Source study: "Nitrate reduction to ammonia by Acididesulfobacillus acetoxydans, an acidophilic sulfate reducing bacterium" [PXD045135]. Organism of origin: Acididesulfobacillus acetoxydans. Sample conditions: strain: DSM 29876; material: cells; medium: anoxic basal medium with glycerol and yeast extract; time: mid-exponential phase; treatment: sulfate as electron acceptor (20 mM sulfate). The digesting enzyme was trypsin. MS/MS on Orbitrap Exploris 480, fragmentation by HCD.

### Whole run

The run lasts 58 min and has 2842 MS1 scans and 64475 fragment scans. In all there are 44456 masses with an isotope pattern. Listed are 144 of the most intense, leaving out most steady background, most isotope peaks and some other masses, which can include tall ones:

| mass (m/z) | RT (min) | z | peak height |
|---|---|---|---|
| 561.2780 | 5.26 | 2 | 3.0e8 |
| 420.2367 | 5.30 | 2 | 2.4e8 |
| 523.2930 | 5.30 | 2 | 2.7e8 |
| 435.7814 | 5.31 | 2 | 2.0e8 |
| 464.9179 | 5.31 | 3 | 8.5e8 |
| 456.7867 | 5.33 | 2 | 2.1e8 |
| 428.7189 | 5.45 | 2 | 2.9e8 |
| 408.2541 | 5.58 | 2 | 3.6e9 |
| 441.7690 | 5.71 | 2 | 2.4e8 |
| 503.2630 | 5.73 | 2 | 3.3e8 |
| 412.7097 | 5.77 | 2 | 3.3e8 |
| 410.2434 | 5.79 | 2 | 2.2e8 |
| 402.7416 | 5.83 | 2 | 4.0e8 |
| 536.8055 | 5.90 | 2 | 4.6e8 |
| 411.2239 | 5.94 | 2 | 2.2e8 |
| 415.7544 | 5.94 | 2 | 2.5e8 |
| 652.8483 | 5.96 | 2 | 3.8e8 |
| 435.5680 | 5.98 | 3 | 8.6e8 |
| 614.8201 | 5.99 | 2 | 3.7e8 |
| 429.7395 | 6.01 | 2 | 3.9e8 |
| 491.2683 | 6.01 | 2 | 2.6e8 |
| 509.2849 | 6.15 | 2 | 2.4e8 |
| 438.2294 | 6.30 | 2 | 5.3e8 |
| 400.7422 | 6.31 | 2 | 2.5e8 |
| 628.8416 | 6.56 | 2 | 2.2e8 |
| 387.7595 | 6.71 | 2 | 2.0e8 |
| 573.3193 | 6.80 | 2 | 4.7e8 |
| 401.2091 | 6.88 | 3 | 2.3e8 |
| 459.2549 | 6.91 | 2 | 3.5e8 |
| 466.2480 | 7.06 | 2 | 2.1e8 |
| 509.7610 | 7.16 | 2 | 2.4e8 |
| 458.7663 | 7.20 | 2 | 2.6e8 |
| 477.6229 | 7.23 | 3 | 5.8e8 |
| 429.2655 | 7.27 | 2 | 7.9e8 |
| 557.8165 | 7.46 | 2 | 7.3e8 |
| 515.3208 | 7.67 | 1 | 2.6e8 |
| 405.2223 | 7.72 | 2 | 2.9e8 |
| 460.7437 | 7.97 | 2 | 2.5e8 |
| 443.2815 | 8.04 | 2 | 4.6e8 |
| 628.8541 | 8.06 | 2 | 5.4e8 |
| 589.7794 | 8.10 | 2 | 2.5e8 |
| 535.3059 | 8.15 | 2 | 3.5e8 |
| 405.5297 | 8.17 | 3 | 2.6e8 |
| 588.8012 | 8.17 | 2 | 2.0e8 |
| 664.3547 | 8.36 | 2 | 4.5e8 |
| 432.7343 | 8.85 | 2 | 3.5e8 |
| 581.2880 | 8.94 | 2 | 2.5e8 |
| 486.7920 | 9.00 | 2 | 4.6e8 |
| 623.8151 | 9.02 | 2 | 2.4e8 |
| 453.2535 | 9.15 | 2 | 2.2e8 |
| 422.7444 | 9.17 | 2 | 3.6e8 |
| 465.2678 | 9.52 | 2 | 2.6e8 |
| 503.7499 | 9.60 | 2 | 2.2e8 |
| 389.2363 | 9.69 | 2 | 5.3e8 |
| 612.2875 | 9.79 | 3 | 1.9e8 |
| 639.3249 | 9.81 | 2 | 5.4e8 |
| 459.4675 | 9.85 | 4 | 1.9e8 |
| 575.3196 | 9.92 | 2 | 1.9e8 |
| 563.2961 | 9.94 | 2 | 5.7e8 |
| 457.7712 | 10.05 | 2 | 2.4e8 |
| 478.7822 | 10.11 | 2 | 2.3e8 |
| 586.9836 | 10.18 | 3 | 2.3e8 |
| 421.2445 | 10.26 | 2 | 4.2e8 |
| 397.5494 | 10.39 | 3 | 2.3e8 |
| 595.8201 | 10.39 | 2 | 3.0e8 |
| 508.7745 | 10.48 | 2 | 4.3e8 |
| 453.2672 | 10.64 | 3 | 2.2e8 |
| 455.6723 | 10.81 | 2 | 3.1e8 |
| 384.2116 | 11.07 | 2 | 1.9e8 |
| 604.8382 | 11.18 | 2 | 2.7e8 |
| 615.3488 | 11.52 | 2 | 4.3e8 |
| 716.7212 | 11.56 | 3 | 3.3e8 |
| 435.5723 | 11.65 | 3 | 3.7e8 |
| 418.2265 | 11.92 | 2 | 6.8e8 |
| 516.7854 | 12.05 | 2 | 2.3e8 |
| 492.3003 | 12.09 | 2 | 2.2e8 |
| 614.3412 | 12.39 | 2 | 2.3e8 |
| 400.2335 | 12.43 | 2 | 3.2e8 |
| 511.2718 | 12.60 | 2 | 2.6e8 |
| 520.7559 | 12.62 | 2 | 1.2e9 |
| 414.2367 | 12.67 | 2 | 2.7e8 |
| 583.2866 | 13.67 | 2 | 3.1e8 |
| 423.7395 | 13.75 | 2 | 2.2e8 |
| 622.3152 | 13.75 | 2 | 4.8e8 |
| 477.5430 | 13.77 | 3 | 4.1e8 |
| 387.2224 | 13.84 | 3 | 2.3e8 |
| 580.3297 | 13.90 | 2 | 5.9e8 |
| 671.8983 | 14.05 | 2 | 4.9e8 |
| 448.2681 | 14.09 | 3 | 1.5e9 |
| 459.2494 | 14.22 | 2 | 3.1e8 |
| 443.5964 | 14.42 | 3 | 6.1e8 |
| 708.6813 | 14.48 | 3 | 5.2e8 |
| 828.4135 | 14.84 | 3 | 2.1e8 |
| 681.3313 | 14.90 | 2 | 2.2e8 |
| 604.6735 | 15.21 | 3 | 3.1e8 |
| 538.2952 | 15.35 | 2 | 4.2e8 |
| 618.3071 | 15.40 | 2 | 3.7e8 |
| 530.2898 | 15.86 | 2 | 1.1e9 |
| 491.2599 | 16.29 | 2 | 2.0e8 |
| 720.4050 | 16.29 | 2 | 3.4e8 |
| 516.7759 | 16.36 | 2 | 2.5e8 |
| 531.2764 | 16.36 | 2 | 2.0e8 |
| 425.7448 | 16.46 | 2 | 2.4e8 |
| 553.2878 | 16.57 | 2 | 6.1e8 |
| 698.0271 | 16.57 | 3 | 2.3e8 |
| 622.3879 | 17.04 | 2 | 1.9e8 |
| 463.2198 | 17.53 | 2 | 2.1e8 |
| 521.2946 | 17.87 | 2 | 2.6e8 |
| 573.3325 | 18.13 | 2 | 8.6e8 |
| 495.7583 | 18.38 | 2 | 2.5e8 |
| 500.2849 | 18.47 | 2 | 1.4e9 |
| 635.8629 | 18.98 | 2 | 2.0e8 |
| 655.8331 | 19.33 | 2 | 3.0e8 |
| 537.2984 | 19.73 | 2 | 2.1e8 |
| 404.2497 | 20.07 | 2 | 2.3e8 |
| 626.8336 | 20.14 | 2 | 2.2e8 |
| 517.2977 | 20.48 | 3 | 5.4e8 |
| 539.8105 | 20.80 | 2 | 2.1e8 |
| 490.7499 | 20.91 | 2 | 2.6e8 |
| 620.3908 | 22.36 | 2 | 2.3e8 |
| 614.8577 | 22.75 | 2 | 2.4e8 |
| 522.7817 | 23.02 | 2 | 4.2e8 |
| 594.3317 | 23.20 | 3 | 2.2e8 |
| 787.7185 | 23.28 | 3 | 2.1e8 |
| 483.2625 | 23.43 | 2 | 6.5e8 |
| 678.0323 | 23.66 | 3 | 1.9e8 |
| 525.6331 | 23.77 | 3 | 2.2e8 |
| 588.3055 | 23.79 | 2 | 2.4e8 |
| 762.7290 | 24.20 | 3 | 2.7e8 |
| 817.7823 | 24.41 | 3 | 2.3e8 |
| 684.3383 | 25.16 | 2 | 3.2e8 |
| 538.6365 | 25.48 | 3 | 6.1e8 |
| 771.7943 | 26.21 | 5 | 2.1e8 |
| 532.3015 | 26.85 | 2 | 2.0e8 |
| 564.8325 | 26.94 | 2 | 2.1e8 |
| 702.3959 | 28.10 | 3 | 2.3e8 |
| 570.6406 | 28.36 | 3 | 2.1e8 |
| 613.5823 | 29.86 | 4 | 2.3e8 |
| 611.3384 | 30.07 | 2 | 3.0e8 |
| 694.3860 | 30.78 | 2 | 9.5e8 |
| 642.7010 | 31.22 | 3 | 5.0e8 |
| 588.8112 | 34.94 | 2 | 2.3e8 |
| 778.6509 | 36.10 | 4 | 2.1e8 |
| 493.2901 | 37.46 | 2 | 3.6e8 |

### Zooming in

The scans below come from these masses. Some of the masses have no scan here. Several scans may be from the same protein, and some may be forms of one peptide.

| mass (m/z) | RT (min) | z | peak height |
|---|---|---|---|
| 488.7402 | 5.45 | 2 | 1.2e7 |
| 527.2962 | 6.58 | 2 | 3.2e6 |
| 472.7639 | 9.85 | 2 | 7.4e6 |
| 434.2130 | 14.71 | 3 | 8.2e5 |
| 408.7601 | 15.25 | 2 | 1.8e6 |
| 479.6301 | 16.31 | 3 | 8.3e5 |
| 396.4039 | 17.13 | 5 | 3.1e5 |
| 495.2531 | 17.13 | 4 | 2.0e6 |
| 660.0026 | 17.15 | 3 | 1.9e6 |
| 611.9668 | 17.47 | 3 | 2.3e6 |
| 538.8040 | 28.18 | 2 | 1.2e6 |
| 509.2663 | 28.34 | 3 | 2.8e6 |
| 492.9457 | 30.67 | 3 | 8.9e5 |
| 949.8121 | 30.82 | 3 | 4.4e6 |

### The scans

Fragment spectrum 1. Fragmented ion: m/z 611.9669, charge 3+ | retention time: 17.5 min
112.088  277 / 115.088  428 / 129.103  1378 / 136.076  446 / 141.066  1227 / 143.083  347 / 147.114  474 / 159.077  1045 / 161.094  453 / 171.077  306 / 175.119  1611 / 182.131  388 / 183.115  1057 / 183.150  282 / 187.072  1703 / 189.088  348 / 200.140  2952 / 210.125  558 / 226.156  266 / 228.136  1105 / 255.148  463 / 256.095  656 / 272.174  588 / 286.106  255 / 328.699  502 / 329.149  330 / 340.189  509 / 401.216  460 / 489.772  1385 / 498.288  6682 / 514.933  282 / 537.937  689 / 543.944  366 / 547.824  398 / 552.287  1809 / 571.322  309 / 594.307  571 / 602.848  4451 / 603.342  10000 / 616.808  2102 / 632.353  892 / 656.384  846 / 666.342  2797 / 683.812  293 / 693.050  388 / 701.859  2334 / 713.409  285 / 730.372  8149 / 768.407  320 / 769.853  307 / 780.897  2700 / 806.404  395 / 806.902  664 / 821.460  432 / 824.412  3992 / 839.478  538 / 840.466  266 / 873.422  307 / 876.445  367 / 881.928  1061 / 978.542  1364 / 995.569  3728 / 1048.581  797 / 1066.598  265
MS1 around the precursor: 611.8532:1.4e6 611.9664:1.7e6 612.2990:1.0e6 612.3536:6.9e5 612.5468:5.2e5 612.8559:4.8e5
Call: ADSTGAVEAREDNFVPR, probability 0.99
Ion assignments:
y1	175.119
y2	272.174
y5	632.353
y9++	552.287
y10++	616.808
y11++	666.342
y12++	701.859
y13++	730.372
y14++	780.897
y15++	824.412
y16++	881.928
b2	187.072
y2-NH3	255.148
y16-NH3++	873.422
b3-H2O	256.095
a2	159.077
int. GAV	228.136
imm R-NH3	112.088

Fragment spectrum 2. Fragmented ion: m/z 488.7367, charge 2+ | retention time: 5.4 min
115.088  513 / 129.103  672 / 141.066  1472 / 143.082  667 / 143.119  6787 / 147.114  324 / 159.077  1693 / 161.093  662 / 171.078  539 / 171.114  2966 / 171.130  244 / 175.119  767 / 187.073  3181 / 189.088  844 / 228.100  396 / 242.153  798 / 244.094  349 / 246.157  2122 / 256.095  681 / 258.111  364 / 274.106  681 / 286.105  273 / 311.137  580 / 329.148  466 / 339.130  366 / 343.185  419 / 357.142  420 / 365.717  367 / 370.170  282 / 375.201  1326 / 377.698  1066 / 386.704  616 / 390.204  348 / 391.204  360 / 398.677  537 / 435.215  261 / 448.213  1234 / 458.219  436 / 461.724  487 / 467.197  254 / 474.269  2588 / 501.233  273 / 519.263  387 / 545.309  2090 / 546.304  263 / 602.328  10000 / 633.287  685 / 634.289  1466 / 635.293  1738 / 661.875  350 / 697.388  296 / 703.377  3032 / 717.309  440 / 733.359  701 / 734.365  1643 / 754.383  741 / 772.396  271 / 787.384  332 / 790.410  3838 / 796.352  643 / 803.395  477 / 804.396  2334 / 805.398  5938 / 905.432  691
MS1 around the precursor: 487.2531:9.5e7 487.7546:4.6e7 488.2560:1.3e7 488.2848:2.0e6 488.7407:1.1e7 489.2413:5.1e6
Call: ADSTGAVEAR, probability 0.90
Ion assignments:
y1	175.119
y2	246.157
y3	375.201
y4	474.269
y5	545.309
y6	602.328
y7	703.377
y8	790.410
y9	905.432
b2	187.073
b3	274.106
y7-H2O++	343.185
y8-H2O	772.396
y8-H2O++	386.704
b3-H2O	256.095
b4-H2O	357.142
a2	159.077
int. AV-CO	143.119
int. ST-CO	161.093
int. ST-H2O	171.078
int. AV	171.114
int. ST	189.088

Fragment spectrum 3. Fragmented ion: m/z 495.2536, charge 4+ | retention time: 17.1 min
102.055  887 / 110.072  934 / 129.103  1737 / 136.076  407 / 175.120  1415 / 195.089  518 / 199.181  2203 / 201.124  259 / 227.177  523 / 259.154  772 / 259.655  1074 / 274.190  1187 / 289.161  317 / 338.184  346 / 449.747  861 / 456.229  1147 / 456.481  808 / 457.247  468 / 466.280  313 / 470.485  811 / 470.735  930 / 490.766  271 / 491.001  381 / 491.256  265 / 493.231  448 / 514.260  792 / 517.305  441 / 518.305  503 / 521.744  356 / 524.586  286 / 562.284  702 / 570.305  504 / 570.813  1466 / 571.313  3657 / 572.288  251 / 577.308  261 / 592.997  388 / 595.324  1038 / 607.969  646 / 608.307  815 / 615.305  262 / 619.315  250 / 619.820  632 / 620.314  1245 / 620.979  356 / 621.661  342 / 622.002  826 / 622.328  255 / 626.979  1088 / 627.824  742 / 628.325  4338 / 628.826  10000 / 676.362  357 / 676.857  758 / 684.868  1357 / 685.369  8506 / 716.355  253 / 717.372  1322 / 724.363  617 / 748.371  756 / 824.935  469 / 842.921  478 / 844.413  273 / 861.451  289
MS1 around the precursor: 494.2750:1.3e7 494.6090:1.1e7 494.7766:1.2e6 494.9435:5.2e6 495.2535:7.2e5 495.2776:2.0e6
Call: VGHIDRGYENLEEKYR, probability 0.99
Ion assignments:
y1	175.120
y2	338.184
y3	466.280
y4	595.324
y5	724.363
y12+++	524.586
y13++	842.921
y13+++	562.284
y14+++	607.969
y14++++	456.229
y15+++	626.979
y15++++	470.485
b9++	514.260
b11++	627.824
y4-H2O	577.308
y4-H2O++	289.161
a2	129.103
precursor-NH3++++	491.001
imm E	102.055
imm H	110.072
imm Y	136.076
y14++++ isotope	456.481
y15++++ isotope	470.735
precursor-NH3++++ isotope	491.256
y14+++ isotope	608.307

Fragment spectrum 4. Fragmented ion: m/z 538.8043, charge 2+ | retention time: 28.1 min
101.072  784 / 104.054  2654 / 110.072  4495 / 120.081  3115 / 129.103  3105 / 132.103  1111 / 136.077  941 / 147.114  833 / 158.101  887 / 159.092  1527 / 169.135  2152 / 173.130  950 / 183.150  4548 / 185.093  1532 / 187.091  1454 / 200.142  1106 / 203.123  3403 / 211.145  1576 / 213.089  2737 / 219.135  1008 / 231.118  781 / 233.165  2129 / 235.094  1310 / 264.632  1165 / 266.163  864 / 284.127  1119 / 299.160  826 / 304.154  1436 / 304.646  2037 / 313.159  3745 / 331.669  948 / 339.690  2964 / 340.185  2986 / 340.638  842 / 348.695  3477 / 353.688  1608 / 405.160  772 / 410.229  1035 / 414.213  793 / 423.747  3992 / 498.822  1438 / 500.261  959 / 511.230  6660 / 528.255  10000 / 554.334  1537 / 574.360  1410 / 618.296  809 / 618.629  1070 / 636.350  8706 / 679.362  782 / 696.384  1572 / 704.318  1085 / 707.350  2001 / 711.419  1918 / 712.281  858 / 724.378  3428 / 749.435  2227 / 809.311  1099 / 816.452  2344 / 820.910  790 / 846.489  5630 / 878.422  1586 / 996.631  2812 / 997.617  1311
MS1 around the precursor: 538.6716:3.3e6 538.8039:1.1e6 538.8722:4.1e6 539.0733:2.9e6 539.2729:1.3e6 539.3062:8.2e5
Call: MVPIGTVFGR, probability 0.90
Ion assignments:
y6	636.350
y7	749.435
y8	846.489
y8++	423.747
b2	231.118
a2	203.123
imm M	104.054
imm F	120.081
Probable second peptide in the scan: QERNPVIPDASGHDEWFHKLNSL [z=5] - y1 132.103, y2 219.135, b3 414.213, b4 528.255, y5 574.360, y6 711.419, b6 724.378

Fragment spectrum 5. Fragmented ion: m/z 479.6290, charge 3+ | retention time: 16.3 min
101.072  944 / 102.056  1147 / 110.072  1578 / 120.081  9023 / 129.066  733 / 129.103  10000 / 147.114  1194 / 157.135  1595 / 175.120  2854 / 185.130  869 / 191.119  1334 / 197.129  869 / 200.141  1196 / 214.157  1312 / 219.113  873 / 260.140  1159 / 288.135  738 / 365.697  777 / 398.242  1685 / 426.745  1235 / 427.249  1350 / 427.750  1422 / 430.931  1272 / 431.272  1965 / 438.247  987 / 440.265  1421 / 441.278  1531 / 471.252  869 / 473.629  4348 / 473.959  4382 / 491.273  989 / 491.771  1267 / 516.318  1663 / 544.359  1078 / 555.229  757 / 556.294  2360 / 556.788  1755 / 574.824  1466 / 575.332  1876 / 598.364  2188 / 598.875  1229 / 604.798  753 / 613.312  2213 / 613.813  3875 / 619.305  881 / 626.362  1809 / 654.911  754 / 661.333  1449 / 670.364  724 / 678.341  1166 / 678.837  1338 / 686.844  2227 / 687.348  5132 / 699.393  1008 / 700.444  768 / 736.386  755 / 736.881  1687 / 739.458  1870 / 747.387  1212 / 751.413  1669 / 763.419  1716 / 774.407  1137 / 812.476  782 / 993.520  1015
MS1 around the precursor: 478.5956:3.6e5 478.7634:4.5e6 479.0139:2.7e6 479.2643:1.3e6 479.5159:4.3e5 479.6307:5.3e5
Call: QLGRPIDIIQRK, probability 0.90
Ion assignments:
y1	147.114
y3	431.272
y4	544.359
y10++	598.364
y11++	654.911
y1-H2O	129.103
b4-NH3	438.247
b7-NH3	763.419
a1	101.072
a2	214.157
precursor-H2O+++	473.629
precursor-NH3+++	473.959

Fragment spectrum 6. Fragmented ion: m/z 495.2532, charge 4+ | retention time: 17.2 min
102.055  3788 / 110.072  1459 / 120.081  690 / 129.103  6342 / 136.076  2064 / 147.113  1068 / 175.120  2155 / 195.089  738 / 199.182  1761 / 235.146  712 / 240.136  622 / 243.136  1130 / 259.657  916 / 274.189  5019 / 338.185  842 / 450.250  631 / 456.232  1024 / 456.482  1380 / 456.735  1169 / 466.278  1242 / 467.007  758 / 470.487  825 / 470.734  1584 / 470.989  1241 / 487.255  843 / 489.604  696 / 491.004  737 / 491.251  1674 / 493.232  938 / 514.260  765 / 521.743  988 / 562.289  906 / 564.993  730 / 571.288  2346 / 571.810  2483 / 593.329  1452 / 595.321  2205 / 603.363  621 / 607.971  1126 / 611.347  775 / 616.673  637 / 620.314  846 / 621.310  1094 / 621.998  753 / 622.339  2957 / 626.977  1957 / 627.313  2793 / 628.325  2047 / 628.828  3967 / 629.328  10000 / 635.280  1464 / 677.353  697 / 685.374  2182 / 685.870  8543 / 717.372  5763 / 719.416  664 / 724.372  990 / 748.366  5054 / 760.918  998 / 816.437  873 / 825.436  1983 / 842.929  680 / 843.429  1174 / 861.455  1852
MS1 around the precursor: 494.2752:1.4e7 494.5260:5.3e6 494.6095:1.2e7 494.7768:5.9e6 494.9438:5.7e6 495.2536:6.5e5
Same precursor as scan 3 and at about the same time. Shared peaks include that scan's y4, y5, y13++, y13+++, y14+++, y14++++, y15+++ and y15++++.
Call: VGHIDRGYENLEEKYR, probability 0.99
Ion assignments:
y1	175.120
y2	338.185
y3	466.278
y4	595.321
y5	724.372
y13++	842.929
y13+++	562.289
y14+++	607.971
y14++++	456.232
y15+++	626.977
y15++++	470.487
b9++	514.260
b10++	571.288
b7-H2O	717.372
a2	129.103
precursor-NH3++++	491.004
imm E	102.055
imm H	110.072
imm Y	136.076
y14++++ isotope	456.482
y14++++ 2nd isotope	456.735
y15++++ isotope	470.734
y15++++ 2nd isotope	470.989
precursor-NH3++++ isotope	491.251
y15+++ isotope	627.313
y13++ isotope	843.429

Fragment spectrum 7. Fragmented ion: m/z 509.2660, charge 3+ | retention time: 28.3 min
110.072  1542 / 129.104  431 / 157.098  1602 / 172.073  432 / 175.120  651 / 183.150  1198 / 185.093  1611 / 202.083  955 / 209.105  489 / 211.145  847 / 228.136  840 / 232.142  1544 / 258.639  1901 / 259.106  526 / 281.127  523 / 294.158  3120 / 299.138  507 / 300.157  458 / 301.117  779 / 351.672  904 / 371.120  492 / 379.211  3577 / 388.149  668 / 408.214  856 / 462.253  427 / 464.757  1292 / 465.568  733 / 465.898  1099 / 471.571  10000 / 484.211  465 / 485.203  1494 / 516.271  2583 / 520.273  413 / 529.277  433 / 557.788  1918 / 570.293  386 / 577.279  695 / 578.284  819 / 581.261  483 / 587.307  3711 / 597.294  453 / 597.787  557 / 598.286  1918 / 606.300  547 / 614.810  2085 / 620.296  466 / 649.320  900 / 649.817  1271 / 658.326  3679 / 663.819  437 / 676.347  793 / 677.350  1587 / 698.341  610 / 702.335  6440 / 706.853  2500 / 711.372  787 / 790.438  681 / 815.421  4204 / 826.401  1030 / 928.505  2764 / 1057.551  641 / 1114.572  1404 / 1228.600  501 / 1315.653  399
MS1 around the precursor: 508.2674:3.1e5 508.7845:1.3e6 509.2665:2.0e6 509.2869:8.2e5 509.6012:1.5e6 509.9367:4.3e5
Call: no reliable match

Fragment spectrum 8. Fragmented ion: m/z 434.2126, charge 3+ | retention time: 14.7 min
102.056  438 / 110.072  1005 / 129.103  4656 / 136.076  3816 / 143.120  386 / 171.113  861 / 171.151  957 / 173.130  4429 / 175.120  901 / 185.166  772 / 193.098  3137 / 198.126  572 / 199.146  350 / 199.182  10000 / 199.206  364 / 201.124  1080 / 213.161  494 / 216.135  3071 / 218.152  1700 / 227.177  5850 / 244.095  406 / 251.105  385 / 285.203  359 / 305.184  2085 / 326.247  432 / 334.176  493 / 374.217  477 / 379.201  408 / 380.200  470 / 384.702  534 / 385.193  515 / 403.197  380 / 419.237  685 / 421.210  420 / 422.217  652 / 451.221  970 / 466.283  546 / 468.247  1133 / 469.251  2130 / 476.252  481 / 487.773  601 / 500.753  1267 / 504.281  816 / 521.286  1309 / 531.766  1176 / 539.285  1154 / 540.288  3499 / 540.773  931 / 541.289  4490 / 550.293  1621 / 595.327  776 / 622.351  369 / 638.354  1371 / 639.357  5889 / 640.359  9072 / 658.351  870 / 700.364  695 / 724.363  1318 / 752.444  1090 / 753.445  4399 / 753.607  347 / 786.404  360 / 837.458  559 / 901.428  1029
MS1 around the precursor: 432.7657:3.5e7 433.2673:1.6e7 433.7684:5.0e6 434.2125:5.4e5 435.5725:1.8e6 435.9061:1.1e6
Relative to scan 6, this peptide measures about 677.37 Da lighter. Recurring here: scan 6's y1, y3, y4 and y5.
Call: GYENLEEKYR, probability 0.90
Ion assignments:
y1	175.120
y3	466.283
y4	595.327
y5	724.363
y6	837.458
y6++	419.237
y7++	476.252
y8++	540.773
y8-H2O++	531.766
a2	193.098
imm E	102.056
imm Y	136.076
Probable second peptide in the scan: ILVAYSKA [z=2] - y2 218.152, b2 227.177, y3 305.184, b3 326.247, y4 468.247, y5 539.285, y6 638.354

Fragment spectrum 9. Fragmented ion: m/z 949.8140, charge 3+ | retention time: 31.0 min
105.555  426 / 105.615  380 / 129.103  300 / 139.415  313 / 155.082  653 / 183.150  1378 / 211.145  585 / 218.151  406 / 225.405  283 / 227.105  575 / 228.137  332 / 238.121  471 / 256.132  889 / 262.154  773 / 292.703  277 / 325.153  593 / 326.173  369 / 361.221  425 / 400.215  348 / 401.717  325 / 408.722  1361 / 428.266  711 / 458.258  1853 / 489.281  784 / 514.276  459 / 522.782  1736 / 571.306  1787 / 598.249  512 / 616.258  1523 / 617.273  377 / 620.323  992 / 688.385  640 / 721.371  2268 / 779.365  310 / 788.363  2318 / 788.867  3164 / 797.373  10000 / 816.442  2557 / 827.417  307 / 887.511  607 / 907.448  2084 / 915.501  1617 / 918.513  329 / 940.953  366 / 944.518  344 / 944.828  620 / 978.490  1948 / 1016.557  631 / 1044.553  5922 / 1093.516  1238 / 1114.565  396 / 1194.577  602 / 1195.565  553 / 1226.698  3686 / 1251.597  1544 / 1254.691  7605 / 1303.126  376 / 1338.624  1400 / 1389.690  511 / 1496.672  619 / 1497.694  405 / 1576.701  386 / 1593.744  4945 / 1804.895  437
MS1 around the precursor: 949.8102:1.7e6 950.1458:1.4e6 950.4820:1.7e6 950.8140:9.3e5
Call: SARLPYQVEPIPGTSGTDAWTMQVSR, probability 0.99
Ion assignments:
y2	262.154
y3	361.221
y4	489.281
y5	620.323
y6	721.371
y7	907.448
y8	978.490
y9	1093.516
y10	1194.577
y11	1251.597
y12	1338.624
y14	1496.672
y15	1593.744
y15++	797.373
b4	428.266
b6	688.385
b7	816.442
b7++	408.722
b8	915.501
b8++	458.258
b9	1044.553
b9++	522.782
b10++	571.306
b11	1254.691
b21++	1114.565
y15-NH3	1576.701
y15-H2O++	788.363
y15-NH3++	788.867
b7-NH3++	400.215
b9-NH3++	514.276
a8	887.511
a9	1016.557
a11	1226.698
int. PG	155.082
int. LP-CO	183.150
int. LP	211.145
int. EP	227.105
int. QV	228.137
int. PGT-H2O	238.121
int. PGT	256.132
int. VEP	326.173

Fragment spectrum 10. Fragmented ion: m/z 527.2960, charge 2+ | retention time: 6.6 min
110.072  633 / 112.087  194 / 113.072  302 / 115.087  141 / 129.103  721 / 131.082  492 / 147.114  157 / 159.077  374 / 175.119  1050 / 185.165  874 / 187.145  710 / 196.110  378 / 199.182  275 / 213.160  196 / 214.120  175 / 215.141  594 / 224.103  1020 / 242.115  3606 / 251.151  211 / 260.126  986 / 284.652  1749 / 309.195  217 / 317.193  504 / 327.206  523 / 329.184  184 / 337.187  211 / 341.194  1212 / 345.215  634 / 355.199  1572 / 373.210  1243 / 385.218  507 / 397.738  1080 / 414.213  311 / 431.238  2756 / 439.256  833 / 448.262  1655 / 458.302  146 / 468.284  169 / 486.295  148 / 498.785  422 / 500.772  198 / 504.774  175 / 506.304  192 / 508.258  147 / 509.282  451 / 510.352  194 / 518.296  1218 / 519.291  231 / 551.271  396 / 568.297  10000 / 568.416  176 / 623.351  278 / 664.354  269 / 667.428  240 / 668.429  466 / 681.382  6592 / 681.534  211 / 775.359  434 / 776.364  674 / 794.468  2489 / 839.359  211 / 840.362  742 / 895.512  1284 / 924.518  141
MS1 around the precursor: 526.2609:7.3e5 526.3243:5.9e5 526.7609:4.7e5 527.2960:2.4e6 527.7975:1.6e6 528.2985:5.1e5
Call: GTTLIHNAAR, probability 0.99
Ion assignments:
y1	175.119
y3	317.193
y4	431.238
y5	568.297
y5++	284.652
y6	681.382
y6++	341.194
y7	794.468
y7++	397.738
y8	895.512
y8++	448.262
y9++	498.785
b2	159.077
b3	260.126
b4	373.210
b5	486.295
b6	623.351
y4-NH3	414.213
y5-NH3	551.271
y6-NH3	664.354
y8-H2O++	439.256
b3-H2O	242.115
b4-H2O	355.199
b5-H2O	468.284
a2	131.082
a4	345.215
a5	458.302
precursor-H2O++	518.296
int. TL-CO	187.145
int. TL	215.141
int. IH	251.151
imm H	110.072
imm R-NH3	112.087

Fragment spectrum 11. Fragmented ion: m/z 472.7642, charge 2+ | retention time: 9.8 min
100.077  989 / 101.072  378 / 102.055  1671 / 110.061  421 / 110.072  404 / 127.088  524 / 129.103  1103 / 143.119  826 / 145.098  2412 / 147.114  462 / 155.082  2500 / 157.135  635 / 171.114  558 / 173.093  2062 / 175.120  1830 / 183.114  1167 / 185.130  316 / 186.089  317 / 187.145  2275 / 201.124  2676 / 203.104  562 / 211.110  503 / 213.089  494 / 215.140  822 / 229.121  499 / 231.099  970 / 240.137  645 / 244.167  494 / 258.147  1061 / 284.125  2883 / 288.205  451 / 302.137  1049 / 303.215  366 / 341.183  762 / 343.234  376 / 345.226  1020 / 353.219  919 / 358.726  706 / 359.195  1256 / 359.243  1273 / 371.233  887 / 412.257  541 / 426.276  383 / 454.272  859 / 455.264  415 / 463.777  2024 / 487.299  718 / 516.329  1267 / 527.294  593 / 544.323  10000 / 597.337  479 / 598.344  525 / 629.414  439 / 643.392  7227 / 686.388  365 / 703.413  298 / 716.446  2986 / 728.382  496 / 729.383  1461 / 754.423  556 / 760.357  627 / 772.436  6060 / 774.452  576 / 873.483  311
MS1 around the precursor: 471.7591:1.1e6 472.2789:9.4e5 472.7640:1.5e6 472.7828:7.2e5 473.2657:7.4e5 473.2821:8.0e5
Call: ATEVGQALR, probability 0.99
Ion assignments:
y1	175.120
y2	288.205
y3	359.243
y4	487.299
y5	544.323
y6	643.392
y7	772.436
y8	873.483
b2	173.093
b3	302.137
y5-NH3	527.294
y7-H2O	754.423
b2-H2O	155.082
b3-H2O	284.125
a2	145.098
int. AL-CO	157.135
int. AL	185.130
int. GQ	186.089
int. EV-CO	201.124
int. TE-CO	203.104
int. EV-H2O	211.110
int. TE-H2O	213.089
int. EV	229.121
int. TE	231.099
imm Q	101.072
imm E	102.055

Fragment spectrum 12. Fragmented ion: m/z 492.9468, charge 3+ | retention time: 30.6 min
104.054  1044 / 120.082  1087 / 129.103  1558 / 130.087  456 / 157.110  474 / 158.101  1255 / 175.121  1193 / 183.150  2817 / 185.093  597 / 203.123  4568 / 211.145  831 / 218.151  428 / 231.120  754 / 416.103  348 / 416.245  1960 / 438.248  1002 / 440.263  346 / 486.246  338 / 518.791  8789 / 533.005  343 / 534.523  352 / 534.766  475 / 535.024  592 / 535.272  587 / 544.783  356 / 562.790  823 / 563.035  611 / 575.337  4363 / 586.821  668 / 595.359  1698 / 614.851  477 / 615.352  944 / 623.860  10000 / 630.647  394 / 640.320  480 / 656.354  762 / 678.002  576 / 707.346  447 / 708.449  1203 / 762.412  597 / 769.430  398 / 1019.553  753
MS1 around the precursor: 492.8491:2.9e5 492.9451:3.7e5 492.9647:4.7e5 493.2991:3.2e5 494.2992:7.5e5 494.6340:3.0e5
Call: MVPIGTVFGRFPR, probability 0.90
Ion assignments:
y1	175.121
y4	575.337
y9++	518.791
y11++	623.860
y11+++	416.245
b2	231.120
y1-H2O	157.110
y6-NH3	762.412
y9-NH3	1019.553
y11-H2O++	614.851
y11-NH3++	615.352
a2	203.123
int. PI-CO	183.150
int. PI	211.145
imm M	104.054
imm F	120.082

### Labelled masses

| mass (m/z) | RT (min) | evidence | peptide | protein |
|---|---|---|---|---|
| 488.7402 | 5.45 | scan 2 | ADSTGAVEAR | Chemotaxis protein CheA (A0A8S0VYF8) |
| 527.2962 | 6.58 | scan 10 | GTTLIHNAAR | murA |
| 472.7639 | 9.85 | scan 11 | ATEVGQALR | Peptidase M42, domain 2 (A0A8S0WZA5) |
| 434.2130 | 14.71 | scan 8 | GYENLEEKYR | murA |
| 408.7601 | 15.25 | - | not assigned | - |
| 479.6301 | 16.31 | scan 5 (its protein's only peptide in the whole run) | QLGRPIDIIQRK | Phosphate/phosphite/phosphonate ABC transporter, periplasmic binding protein (A0A8S0WNT0) (rests on one peptide) |
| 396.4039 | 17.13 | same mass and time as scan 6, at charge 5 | VGHIDRGYENLEEKYR | murA |
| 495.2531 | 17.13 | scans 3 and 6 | VGHIDRGYENLEEKYR | murA |
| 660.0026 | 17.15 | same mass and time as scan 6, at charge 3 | VGHIDRGYENLEEKYR | murA |
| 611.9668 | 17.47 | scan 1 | ADSTGAVEAREDNFVPR | Chemotaxis protein CheA (A0A8S0VYF8) |
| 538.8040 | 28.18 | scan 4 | MVPIGTVFGR | Chemotaxis protein CheA (A0A8S0VYF8) |
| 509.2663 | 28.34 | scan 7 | not assigned | - |
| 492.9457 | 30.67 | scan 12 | MVPIGTVFGRFPR | Chemotaxis protein CheA (A0A8S0VYF8) |
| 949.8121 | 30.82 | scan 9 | SARLPYQVEPIPGTSGTDAWTMQVSR | Peptidase M42, domain 2 (A0A8S0WZA5) |

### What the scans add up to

- Scans 1, 2, 4 and 12: 4 peptides of Chemotaxis protein CheA (DEACI_0275, A0A8S0VYF8). These scans cover residues 182-198 and 413-425 of its 735 residues.
- Scans 3, 6, 8 and 10: 3 peptides of UDP-N-acetylglucosamine 1-carboxyvinyltransferase (murA, A0A8S0Y4E0). These scans cover residues 180-189 and 393-408 of its 419 residues.
- Scans 9 and 11: 2 peptides of Peptidase M42, domain 2 (DEACI_2551, A0A8S0WZA5). These scans cover residues 127-135 and 276-301 of its 352 residues.